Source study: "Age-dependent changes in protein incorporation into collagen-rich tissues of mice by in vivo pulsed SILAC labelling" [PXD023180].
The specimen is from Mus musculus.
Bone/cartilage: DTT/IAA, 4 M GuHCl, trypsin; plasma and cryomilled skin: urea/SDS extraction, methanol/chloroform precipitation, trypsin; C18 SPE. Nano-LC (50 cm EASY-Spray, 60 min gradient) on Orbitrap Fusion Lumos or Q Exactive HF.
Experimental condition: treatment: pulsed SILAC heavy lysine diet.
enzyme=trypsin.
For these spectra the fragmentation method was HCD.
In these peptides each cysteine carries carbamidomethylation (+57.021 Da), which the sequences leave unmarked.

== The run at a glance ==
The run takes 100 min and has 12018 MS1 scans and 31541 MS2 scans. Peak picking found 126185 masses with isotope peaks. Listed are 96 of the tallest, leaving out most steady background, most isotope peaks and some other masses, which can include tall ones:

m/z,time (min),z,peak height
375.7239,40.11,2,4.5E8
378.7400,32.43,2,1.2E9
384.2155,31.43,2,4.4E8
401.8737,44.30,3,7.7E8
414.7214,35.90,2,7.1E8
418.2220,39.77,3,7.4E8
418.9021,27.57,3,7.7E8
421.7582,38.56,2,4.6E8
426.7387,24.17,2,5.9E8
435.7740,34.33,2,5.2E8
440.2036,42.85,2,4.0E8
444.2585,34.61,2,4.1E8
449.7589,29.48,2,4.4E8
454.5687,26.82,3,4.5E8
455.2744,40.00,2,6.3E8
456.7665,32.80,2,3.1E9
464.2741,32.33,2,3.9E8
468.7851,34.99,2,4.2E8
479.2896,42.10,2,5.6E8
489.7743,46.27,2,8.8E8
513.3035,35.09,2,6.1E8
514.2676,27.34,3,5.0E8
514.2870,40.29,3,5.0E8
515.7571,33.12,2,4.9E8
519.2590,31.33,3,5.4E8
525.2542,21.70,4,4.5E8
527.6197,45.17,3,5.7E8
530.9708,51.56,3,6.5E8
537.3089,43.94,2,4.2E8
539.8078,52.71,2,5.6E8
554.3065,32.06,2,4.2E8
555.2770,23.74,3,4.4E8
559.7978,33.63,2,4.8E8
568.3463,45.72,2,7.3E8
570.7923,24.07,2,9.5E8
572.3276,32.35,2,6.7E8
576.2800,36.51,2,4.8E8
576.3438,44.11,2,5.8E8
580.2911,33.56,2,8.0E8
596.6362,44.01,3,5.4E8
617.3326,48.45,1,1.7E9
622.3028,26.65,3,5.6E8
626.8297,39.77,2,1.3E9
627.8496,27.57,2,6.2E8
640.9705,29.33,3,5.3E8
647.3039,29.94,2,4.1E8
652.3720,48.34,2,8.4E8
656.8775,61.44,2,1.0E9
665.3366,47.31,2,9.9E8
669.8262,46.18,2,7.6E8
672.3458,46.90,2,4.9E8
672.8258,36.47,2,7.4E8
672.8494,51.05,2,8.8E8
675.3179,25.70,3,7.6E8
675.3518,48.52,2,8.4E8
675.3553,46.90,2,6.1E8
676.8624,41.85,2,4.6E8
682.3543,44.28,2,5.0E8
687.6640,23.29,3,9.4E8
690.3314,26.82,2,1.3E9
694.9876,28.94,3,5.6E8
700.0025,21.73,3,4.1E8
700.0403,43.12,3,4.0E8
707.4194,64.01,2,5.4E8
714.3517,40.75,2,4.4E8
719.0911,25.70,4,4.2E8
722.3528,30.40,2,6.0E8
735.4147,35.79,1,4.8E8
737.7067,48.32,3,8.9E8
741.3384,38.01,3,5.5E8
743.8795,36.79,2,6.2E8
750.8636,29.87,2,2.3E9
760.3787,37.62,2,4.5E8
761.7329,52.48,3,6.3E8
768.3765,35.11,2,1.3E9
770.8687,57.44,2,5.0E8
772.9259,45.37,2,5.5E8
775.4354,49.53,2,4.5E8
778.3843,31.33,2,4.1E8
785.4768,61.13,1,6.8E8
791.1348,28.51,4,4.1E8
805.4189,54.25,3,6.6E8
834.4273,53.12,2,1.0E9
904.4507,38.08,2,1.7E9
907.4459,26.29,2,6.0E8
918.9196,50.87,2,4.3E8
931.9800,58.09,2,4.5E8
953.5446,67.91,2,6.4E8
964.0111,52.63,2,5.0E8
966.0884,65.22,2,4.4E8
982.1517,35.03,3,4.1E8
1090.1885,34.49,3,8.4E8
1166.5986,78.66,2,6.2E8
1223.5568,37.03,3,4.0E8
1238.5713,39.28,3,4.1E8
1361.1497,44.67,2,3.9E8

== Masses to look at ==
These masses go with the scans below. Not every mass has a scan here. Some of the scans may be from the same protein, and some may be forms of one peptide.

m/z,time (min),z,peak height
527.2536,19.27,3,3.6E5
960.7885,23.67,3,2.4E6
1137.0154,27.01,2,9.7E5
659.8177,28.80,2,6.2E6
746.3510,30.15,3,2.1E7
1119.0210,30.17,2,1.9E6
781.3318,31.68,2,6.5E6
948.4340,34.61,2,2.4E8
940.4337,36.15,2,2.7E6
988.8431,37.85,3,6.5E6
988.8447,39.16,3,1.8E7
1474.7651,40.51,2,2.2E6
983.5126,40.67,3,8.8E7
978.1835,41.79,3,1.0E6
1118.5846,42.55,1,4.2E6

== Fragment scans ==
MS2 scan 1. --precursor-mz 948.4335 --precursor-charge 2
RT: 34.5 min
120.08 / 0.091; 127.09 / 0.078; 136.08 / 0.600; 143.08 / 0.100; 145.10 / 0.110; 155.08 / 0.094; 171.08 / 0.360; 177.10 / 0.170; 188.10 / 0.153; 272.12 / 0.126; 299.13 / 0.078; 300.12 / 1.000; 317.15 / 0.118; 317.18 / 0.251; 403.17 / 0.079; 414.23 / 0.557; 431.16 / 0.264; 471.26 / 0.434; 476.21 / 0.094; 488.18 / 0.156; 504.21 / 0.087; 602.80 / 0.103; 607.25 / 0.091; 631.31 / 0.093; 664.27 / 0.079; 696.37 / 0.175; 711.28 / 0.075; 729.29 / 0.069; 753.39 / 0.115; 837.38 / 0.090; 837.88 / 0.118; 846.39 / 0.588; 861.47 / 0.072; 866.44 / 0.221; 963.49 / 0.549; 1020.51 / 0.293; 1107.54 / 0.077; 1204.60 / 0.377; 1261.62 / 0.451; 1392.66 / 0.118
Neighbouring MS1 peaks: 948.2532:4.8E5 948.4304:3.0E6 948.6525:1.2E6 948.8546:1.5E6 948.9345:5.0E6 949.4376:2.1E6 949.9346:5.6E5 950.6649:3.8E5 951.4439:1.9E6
Proposed sequence: GFP(+15.99)GEMGPSGPP(+15.99)GPQGPP(+15.99)GK - 70%
Source protein: Collagen alpha-1(X) chain (Col10a1, Q05306), if the peptide is right
Fragment ions: Imm-F at 120.08, internal GP-28 at 127.09, internal P(+15.99)G-28 at 143.08, internal GP at 155.08, internal P(+15.99)G at 171.08, a(2) at 177.10, internal GPSG at 299.13, internal P(+15.99)GE at 300.12, y(3) at 317.18, y(4) at 414.23, internal P(+15.99)GEM at 431.16, y(5) at 471.26, a(5) at 476.21, internal P(+15.99)GEMG at 488.18, b(5) at 504.21, y(13)^2 at 602.80, y(14)^2 at 631.31, y(7) at 696.37, y(8) at 753.39, y(18)-18^2 at 837.38, y(18)-18^2 13C at 837.88, y(18)^2 at 846.39, y(9) at 866.44, y(10) at 963.49, y(11) at 1020.51, y(12) at 1107.54, y(13) at 1204.60, y(14) at 1261.62, y(15) at 1392.66

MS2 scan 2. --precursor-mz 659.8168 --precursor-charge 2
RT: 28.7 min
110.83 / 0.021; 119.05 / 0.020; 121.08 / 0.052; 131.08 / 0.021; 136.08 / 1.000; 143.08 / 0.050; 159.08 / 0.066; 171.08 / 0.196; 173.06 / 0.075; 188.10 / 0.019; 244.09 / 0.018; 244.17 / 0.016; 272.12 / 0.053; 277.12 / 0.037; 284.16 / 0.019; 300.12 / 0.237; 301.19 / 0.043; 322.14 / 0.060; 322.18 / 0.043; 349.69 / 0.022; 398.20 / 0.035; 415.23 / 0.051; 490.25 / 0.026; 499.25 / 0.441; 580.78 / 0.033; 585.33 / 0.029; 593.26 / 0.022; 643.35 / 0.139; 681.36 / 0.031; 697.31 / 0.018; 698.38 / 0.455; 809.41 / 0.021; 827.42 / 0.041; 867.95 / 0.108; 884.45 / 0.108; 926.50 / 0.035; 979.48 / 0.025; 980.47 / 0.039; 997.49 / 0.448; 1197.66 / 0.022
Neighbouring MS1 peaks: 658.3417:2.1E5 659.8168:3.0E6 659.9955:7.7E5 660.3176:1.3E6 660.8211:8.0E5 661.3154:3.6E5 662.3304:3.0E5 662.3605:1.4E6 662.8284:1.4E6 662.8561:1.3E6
Proposed sequence: TGYP(+15.99)GEP(+15.99)GLNGPK - 90%
Source protein: Collagen alpha-1(X) chain (Col10a1, Q05306)
Fragment ions: a(2) at 131.08, Imm-Y at 136.08, internal P(+15.99)G-28 at 143.08, b(2) at 159.08, internal P(+15.99)G at 171.08, y(2) at 244.17, internal YP(+15.99) at 277.12, y(3)-17 at 284.16, internal P(+15.99)GE at 300.12, y(3) at 301.19, b(3) at 322.14, y(7)^2 at 349.69, y(4)-17 at 398.20, y(4) at 415.23, y(10)-18^2 at 490.25, y(10)^2 at 499.25, y(11)^2 at 580.78, y(6) at 585.33, y(7)-17 at 681.36, y(7) at 698.38, y(8) at 827.42, y(9) at 884.45, y(10)-18 at 979.48, y(10)-17 at 980.47, y(10) at 997.49

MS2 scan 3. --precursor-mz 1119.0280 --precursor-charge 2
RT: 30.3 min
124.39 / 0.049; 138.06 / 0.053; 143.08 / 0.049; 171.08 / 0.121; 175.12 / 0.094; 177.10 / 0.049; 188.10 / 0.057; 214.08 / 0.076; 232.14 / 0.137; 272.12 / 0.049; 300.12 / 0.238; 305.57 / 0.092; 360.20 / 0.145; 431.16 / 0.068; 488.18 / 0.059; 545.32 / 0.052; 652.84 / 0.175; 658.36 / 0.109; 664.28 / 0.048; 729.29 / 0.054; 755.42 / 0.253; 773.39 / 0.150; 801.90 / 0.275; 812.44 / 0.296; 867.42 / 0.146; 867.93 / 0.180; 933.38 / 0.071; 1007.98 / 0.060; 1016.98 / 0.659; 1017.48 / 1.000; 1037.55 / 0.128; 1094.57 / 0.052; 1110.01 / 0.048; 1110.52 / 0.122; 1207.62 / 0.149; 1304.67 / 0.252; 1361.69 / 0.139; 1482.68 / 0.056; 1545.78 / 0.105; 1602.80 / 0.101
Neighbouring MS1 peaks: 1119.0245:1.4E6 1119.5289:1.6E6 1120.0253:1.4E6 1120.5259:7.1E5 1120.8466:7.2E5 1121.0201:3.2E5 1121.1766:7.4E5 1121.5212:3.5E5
Proposed sequence: GFP(+15.99)GEMGPSGPP(+15.99)GPQGPP(+15.99)GKQGR - 70%
Source protein: Collagen alpha-1(X) chain (Col10a1, Q05306), if the peptide is right
Fragment ions: internal P(+15.99)G-28 at 143.08, internal P(+15.99)G at 171.08, y(1) at 175.12, a(2) at 177.10, y(2) at 232.14, internal P(+15.99)GE at 300.12, y(3) at 360.20, internal P(+15.99)GEM at 431.16, internal P(+15.99)GEMG at 488.18, y(5) at 545.32, y(13)^2 at 652.84, y(6) at 658.36, y(7) at 755.42, y(16)^2 at 773.39, y(17)^2 at 801.90, y(8) at 812.44, y(18)^2 at 867.42, y(18)^2 13C at 867.93, b(10) at 933.38, y(21)-18^2 at 1007.98, y(21)^2 at 1016.98, y(21)^2 13C at 1017.48, y(10) at 1037.55, y(11) at 1094.57, prec-18^2 at 1110.01, prec-17^2 at 1110.52, y(12) at 1207.62, y(13) at 1304.67, y(14) at 1361.69, y(16) at 1545.78, y(17) at 1602.80

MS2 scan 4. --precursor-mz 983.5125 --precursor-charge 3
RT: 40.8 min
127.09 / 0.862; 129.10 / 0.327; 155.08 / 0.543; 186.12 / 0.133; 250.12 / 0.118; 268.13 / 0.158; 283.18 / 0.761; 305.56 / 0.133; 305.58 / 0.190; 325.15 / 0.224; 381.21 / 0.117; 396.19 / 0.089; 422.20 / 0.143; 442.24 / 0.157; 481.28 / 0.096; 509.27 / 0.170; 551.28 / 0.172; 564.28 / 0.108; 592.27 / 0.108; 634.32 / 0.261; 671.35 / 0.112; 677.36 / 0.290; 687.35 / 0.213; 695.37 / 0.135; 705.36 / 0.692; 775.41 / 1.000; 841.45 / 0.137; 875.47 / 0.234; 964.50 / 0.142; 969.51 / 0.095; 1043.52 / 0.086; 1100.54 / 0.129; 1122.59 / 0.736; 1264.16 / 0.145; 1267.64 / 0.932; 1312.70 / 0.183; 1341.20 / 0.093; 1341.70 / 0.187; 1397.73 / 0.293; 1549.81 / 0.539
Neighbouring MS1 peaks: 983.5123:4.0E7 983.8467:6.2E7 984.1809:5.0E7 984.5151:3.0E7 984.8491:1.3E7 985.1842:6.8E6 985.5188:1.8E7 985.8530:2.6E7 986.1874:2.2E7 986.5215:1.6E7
Proposed sequence: GPP(+15.99)GPP(+15.99)GIP(+15.99)GPAGISVPGKP(+15.99)GQQGLTGAP(+15.99)GPR - 35%
Source protein: Collagen alpha-1(X) chain (Col10a1, Q05306), if the peptide is right
Fragment ions: a(2) at 127.09, b(2) at 155.08, internal GK at 186.12, b(3)-18 at 250.12, b(3) at 268.13, internal PGK at 283.18, b(4) at 325.15, internal PP(+15.99)GI at 381.21, internal P(+15.99)GPAG at 396.19, b(5) at 422.20, y(4) at 442.24, internal P(+15.99)GPAGI at 509.27, internal P(+15.99)GPP(+15.99)GI at 551.28, a(7) at 564.28, b(7) at 592.27, y(13)^2 at 634.32, y(7) at 671.35, a(8) at 677.36, b(8)-18 at 687.35, b(8) at 705.36, y(16)^2 at 775.41, y(9) at 841.45, y(31)^3 at 964.50, y(10) at 969.51, b(12) at 1043.52, b(13) at 1100.54, y(24)^2 at 1122.59, y(27)^2 at 1264.16, y(13) at 1267.64, y(28)^2 at 1312.70, y(29)^2 at 1341.20, y(29)^2 13C at 1341.70, y(30)^2 at 1397.73, y(16) at 1549.81

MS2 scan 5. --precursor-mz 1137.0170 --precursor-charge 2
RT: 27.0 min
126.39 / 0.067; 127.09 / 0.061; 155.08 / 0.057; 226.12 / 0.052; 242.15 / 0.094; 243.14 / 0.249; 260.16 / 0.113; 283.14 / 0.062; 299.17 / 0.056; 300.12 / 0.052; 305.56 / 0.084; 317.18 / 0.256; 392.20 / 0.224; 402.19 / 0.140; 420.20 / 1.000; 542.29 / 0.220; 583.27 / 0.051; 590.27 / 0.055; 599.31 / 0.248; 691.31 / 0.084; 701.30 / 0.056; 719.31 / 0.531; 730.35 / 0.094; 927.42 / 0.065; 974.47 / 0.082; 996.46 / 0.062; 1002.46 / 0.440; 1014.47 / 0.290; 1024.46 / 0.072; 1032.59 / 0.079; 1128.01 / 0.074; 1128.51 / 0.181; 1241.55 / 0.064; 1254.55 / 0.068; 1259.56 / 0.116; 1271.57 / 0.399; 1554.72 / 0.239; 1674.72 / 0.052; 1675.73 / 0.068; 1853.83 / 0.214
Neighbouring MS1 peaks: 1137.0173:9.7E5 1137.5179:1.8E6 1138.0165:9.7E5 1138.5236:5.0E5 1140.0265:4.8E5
Proposed sequence: GPAGHP(+15.99)GEP(+15.99)GLP(+15.99)GSP(+15.99)GNMGPQGP(+15.99)K - 70%
Source protein: Collagen alpha-1(X) chain (Col10a1, Q05306), if the peptide is right
Fragment ions: a(2) at 127.09, b(2) at 155.08, b(3) at 226.12, y(2)-18 at 242.15, y(2) at 260.16, b(4) at 283.14, y(3)-18 at 299.17, internal P(+15.99)GE at 300.12, y(3) at 317.18, a(5) at 392.20, b(5)-18 at 402.19, b(5) at 420.20, y(5) at 542.29, internal P(+15.99)GEP(+15.99)GL at 583.27, b(7) at 590.27, y(6) at 599.31, a(8) at 691.31, b(8)-18 at 701.30, b(8) at 719.31, y(7) at 730.35, y(19)^2 at 927.42, a(11) at 974.47, b(11) at 1002.46, y(10) at 1014.47, y(21)^2 at 1024.46, prec-18^2 at 1128.01, prec-17^2 at 1128.51, b(14)-18 at 1241.55, y(13)-17 at 1254.55, b(14) at 1259.56, y(13) at 1271.57, y(16) at 1554.72, b(18) at 1674.72, b(18) 13C at 1675.73, y(19) at 1853.83

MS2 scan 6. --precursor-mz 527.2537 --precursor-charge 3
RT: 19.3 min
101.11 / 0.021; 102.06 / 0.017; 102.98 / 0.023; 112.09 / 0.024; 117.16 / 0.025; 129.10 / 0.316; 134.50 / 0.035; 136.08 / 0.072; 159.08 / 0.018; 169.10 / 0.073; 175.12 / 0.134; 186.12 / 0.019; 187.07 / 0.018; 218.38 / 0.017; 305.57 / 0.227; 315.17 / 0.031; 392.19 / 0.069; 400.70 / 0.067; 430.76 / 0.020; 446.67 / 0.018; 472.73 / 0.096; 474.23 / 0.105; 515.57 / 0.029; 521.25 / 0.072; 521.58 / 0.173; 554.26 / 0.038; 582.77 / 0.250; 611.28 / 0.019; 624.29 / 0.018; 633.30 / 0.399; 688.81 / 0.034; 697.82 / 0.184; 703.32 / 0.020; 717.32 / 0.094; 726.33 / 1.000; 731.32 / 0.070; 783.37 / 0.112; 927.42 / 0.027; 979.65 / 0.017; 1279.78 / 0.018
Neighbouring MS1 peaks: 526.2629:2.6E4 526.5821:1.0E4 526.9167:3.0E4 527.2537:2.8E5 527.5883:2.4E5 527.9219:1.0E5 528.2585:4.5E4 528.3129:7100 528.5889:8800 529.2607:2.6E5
Proposed sequence: KGETGYGSP(+15.99)GRP(+15.99)GER - 75%
Source protein: Collagen alpha-1(X) chain (Col10a1, Q05306), if the peptide is right
Fragment ions: a(1) at 101.11, Imm-E at 102.06, Imm-R-17 at 112.09, Imm-Y at 136.08, internal TG at 159.08, b(2)-17 at 169.10, y(1) at 175.12, b(2) at 186.12, internal GE at 187.07, b(3) at 315.17, y(7)-17^2 at 392.19, y(7)^2 at 400.70, y(9)^2 at 472.73, y(4) at 474.23, prec-18^3 at 521.25, prec-17^3 at 521.58, y(10)^2 at 554.26, y(11)^2 at 582.77, y(12)-18^2 at 624.29, y(12)^2 at 633.30, y(13)-18^2 at 688.81, y(13)^2 at 697.82, b(14)^2 at 703.32, y(14)-18^2 at 717.32, y(14)^2 at 726.33, y(7)-17 at 783.37, y(9)-17 at 927.42

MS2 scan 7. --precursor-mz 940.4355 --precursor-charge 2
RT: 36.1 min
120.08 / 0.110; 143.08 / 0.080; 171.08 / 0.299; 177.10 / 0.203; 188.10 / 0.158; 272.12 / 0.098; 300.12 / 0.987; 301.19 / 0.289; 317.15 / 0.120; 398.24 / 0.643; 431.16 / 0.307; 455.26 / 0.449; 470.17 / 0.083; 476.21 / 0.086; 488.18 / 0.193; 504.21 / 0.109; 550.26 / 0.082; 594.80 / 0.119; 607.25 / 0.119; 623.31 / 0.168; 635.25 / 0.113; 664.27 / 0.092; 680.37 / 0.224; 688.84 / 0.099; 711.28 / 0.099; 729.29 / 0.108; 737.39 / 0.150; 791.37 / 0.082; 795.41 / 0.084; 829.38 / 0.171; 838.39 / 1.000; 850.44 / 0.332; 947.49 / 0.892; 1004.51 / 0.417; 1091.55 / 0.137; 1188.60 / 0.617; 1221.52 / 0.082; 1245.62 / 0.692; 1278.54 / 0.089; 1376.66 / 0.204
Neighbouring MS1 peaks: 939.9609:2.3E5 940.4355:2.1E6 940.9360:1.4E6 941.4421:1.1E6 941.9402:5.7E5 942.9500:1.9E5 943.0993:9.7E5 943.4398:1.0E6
Proposed sequence: GFP(+15.99)GEMGPSGPP(+15.99)GPQGPPGK - 70%
Source protein: Collagen alpha-1(X) chain (Col10a1, Q05306), if the peptide is right
Fragment ions: Imm-F at 120.08, internal P(+15.99)G-28 at 143.08, internal P(+15.99)G at 171.08, a(2) at 177.10, internal P(+15.99)GE at 300.12, y(3) at 301.19, y(4) at 398.24, internal P(+15.99)GEM at 431.16, y(5) at 455.26, a(5) at 476.21, internal P(+15.99)GEMG at 488.18, b(5) at 504.21, internal PP(+15.99)GPQG at 550.26, y(13)^2 at 594.80, a(6) at 607.25, y(14)^2 at 623.31, b(6) at 635.25, y(7) at 680.37, y(15)^2 at 688.84, y(8) at 737.39, y(18)-18^2 at 829.38, y(18)^2 at 838.39, y(9) at 850.44, y(10) at 947.49, y(11) at 1004.51, y(12) at 1091.55, y(13) at 1188.60, y(14) at 1245.62, y(15) at 1376.66

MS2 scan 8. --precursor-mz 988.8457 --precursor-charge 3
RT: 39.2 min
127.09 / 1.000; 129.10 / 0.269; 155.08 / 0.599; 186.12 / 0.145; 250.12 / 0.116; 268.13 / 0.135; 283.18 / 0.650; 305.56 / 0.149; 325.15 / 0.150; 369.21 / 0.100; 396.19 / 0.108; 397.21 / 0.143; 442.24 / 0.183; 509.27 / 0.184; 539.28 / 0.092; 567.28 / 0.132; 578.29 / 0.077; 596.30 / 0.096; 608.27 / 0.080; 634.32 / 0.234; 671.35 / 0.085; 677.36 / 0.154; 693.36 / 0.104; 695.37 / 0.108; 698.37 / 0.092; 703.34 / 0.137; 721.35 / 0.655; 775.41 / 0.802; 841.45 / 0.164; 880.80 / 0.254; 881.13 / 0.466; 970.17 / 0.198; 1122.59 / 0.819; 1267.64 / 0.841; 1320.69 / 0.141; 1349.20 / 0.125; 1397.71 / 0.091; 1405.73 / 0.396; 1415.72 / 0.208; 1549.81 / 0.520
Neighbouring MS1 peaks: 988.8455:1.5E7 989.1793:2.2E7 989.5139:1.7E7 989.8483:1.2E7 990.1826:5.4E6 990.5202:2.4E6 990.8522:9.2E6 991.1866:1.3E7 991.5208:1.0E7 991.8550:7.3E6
Proposed sequence: GPP(+15.99)GP(+15.99)P(+15.99)GIP(+15.99)GPAGISVPGKP(+15.99)GQQGLTGAP(+15.99)GPR - 35%
Source protein: Collagen alpha-1(X) chain (Col10a1, Q05306), if the peptide is right
Fragment ions: a(2) at 127.09, b(2) at 155.08, internal GK at 186.12, b(3)-18 at 250.12, b(3) at 268.13, internal PGK at 283.18, b(4) at 325.15, internal P(+15.99)GPAG at 396.19, internal P(+15.99)P(+15.99)GI at 397.21, y(4) at 442.24, internal P(+15.99)GPAGI at 509.27, internal P(+15.99)GP(+15.99)P(+15.99)GI at 567.28, b(7) at 608.27, y(13)^2 at 634.32, y(7) at 671.35, a(8) at 693.36, y(14)^2 at 698.37, b(8)-18 at 703.34, b(8) at 721.35, y(16)^2 at 775.41, y(9) at 841.45, y(24)^2 at 1122.59, y(13) at 1267.64, y(28)^2 at 1320.69, y(29)^2 at 1349.20, b(16)-18 at 1397.71, y(30)^2 at 1405.73, b(16) at 1415.72, y(16) at 1549.81

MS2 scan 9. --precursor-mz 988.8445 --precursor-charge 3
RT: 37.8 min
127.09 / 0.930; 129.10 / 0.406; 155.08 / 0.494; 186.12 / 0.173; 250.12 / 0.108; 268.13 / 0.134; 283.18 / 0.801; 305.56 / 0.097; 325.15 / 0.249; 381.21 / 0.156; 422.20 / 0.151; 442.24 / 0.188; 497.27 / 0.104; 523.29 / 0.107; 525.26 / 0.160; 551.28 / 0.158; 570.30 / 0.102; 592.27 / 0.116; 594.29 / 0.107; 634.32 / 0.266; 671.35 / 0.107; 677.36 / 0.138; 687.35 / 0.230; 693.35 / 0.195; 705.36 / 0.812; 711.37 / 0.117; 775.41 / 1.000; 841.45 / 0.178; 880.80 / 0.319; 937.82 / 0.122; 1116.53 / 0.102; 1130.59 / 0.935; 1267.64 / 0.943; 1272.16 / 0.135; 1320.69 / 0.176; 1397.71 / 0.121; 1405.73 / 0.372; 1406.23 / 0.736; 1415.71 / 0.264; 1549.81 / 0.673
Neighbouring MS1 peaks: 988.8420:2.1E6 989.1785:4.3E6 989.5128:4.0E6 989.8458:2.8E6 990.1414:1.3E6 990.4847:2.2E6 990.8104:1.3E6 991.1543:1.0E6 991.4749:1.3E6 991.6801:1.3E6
Proposed sequence: GPP(+15.99)GPP(+15.99)GIP(+15.99)GP(+15.99)AGISVPGKP(+15.99)GQQGLTGAP(+15.99)GPR - 40%
Source protein: Collagen alpha-1(X) chain (Col10a1, Q05306), if the peptide is right
Fragment ions: a(2) at 127.09, b(2) at 155.08, internal GK at 186.12, b(3)-18 at 250.12, b(3) at 268.13, internal PGK at 283.18, b(4) at 325.15, internal PP(+15.99)GI at 381.21, b(5) at 422.20, y(4) at 442.24, internal P(+15.99)GP(+15.99)AGI at 525.26, internal P(+15.99)GPP(+15.99)GI at 551.28, y(6) at 570.30, b(7) at 592.27, y(13)^2 at 634.32, y(7) at 671.35, a(8) at 677.36, b(8)-18 at 687.35, b(8) at 705.36, y(16)^2 at 775.41, y(9) at 841.45, b(13) at 1116.53, y(24)^2 at 1130.59, y(13) at 1267.64, y(27)^2 at 1272.16, y(28)^2 at 1320.69, b(16)-18 at 1397.71, y(30)^2 at 1405.73, y(30)^2 13C at 1406.23, b(16) at 1415.71, y(16) at 1549.81

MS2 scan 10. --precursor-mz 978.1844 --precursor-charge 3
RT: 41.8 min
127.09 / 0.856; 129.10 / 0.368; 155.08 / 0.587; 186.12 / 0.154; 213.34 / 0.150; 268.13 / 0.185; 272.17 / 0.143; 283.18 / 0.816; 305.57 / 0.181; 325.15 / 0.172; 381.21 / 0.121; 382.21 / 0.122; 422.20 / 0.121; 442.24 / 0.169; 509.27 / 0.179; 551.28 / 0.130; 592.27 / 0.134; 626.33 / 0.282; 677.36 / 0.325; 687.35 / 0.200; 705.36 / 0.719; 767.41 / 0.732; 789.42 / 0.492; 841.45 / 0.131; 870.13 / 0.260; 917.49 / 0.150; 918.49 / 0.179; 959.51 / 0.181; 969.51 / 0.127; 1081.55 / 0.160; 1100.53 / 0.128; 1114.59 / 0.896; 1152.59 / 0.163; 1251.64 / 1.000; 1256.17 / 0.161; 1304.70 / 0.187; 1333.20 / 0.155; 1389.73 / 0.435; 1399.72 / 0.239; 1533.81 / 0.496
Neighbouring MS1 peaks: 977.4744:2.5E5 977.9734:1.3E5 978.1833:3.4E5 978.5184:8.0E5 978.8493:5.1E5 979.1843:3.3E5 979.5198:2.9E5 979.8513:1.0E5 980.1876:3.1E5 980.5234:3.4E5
Proposed sequence: GPP(+15.99)GPP(+15.99)GIP(+15.99)GPAGISVPGKPGQQGLTGAP(+15.99)GPR - 35%
Source protein: Collagen alpha-1(X) chain (Col10a1, Q05306), if the peptide is right
Fragment ions: a(2) at 127.09, b(2) at 155.08, internal GK at 186.12, b(3) at 268.13, y(2) at 272.17, internal PGK at 283.18, b(4) at 325.15, internal PP(+15.99)GI at 381.21, b(5) at 422.20, y(4) at 442.24, internal P(+15.99)GPAGI at 509.27, internal P(+15.99)GPP(+15.99)GI at 551.28, b(7) at 592.27, y(13)^2 at 626.33, a(8) at 677.36, b(8)-18 at 687.35, b(8) at 705.36, y(16)^2 at 767.41, y(9) at 841.45, b(21)^2 at 918.49, y(10) at 969.51, b(13) at 1100.53, y(24)^2 at 1114.59, y(13) at 1251.64, y(27)^2 at 1256.17, y(28)^2 at 1304.70, y(29)^2 at 1333.20, y(30)^2 at 1389.73, b(16) at 1399.72, y(16) at 1533.81

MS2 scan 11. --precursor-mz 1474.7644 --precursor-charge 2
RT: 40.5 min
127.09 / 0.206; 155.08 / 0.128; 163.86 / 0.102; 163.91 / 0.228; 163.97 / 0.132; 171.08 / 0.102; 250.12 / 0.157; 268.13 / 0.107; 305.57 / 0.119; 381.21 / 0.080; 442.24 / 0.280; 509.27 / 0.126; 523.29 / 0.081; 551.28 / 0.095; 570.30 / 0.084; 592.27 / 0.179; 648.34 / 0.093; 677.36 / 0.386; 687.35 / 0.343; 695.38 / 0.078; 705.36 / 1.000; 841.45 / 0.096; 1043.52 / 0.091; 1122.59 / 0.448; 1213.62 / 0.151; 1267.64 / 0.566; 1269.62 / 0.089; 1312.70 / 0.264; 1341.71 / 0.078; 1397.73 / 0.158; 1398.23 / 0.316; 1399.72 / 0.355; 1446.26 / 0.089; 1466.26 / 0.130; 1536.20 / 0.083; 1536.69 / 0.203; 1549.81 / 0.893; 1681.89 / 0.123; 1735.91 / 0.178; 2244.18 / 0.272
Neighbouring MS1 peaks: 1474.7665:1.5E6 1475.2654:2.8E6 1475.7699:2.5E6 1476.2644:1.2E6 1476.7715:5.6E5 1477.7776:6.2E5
Proposed sequence: GPP(+15.99)GPP(+15.99)GIP(+15.99)GPAGISVPGKP(+15.99)GQQGLTGAP(+15.99)GPR - 35%
Source protein: Collagen alpha-1(X) chain (Col10a1, Q05306), if the peptide is right
Fragment ions: a(2) at 127.09, b(2) at 155.08, internal P(+15.99)G at 171.08, b(3)-18 at 250.12, b(3) at 268.13, internal PP(+15.99)GI at 381.21, y(4) at 442.24, internal P(+15.99)GPAGI at 509.27, internal P(+15.99)GPP(+15.99)GI at 551.28, y(6) at 570.30, b(7) at 592.27, a(8) at 677.36, b(8)-18 at 687.35, b(8) at 705.36, y(9) at 841.45, b(12) at 1043.52, y(24)^2 at 1122.59, b(14) at 1213.62, y(13) at 1267.64, y(28)^2 at 1312.70, y(30)^2 at 1397.73, y(30)^2 13C at 1398.23, b(16) at 1399.72, y(31)^2 at 1446.26, prec-17^2 at 1466.26, y(16) at 1549.81, b(19) at 1681.89, y(18) at 1735.91, y(24) at 2244.18

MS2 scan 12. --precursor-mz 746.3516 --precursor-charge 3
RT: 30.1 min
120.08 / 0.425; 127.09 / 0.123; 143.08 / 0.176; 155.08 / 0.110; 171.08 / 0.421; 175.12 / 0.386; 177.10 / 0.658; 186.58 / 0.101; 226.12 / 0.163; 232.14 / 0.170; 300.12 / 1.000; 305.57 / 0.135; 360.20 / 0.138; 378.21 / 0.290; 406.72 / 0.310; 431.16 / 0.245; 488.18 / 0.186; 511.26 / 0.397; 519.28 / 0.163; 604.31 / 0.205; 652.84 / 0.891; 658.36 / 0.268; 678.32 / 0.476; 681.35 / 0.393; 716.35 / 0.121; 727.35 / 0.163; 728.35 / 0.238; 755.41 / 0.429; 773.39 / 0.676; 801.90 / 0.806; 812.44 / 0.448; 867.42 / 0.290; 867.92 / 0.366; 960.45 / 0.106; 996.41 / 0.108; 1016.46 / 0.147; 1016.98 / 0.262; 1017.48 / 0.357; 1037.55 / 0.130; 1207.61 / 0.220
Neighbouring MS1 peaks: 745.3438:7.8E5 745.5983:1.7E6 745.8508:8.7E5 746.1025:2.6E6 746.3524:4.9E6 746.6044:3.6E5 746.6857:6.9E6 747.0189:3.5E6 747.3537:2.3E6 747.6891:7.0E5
Proposed sequence: GFP(+15.99)GEMGPSGPP(+15.99)GPQGPP(+15.99)GKQGR - 70%
Source protein: Collagen alpha-1(X) chain (Col10a1, Q05306), if the peptide is right
Fragment ions: Imm-F at 120.08, internal GP-28 at 127.09, internal P(+15.99)G-28 at 143.08, internal GP at 155.08, internal P(+15.99)G at 171.08, y(1) at 175.12, a(2) at 177.10, internal PQ at 226.12, y(2) at 232.14, internal P(+15.99)GE at 300.12, y(3) at 360.20, y(7)^2 at 378.21, y(8)^2 at 406.72, internal P(+15.99)GEM at 431.16, internal P(+15.99)GEMG at 488.18, y(10)^2 at 519.28, y(12)^2 at 604.31, y(13)^2 at 652.84, y(6) at 658.36, y(21)^3 at 678.32, y(14)^2 at 681.35, y(15)-17^2 at 716.35, y(22)^3 at 727.35, y(7) at 755.41, y(16)^2 at 773.39, y(17)^2 at 801.90, y(8) at 812.44, y(18)^2 at 867.42, y(18)^2 13C at 867.92, y(20)^2 at 960.45, y(21)^2 at 1016.98, y(21)^2 13C at 1017.48, y(10) at 1037.55, y(12) at 1207.61

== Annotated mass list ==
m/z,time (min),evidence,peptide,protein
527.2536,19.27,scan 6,KGETGYGSP(+15.99)GRP(+15.99)GER (uncertain),"Col10a1, if the peptide is right"
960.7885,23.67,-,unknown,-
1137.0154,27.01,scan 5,GPAGHP(+15.99)GEP(+15.99)GLP(+15.99)GSP(+15.99)GNMGPQGP(+15.99)K (uncertain),"Col10a1, if the peptide is right"
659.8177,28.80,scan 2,TGYP(+15.99)GEP(+15.99)GLNGPK,Col10a1
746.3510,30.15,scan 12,GFP(+15.99)GEMGPSGPP(+15.99)GPQGPP(+15.99)GKQGR (uncertain),"Col10a1, if the peptide is right"
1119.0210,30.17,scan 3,GFP(+15.99)GEMGPSGPP(+15.99)GPQGPP(+15.99)GKQGR (uncertain),"Col10a1, if the peptide is right"
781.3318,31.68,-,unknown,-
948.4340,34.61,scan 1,GFP(+15.99)GEMGPSGPP(+15.99)GPQGPP(+15.99)GK (uncertain),"Col10a1, if the peptide is right"
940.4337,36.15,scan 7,GFP(+15.99)GEMGPSGPP(+15.99)GPQGPPGK (uncertain),"Col10a1, if the peptide is right"
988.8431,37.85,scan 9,GPP(+15.99)GPP(+15.99)GIP(+15.99)GP(+15.99)AGISVPGKP(+15.99)GQQGLTGAP(+15.99)GPR (only a guess),"Col10a1, if the peptide is right"
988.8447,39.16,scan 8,GPP(+15.99)GP(+15.99)P(+15.99)GIP(+15.99)GPAGISVPGKP(+15.99)GQQGLTGAP(+15.99)GPR (only a guess),"Col10a1, if the peptide is right"
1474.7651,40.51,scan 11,GPP(+15.99)GPP(+15.99)GIP(+15.99)GPAGISVPGKP(+15.99)GQQGLTGAP(+15.99)GPR (only a guess),"Col10a1, if the peptide is right"
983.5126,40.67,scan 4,GPP(+15.99)GPP(+15.99)GIP(+15.99)GPAGISVPGKP(+15.99)GQQGLTGAP(+15.99)GPR (only a guess),"Col10a1, if the peptide is right"
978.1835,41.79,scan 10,GPP(+15.99)GPP(+15.99)GIP(+15.99)GPAGISVPGKPGQQGLTGAP(+15.99)GPR (only a guess),"Col10a1, if the peptide is right"
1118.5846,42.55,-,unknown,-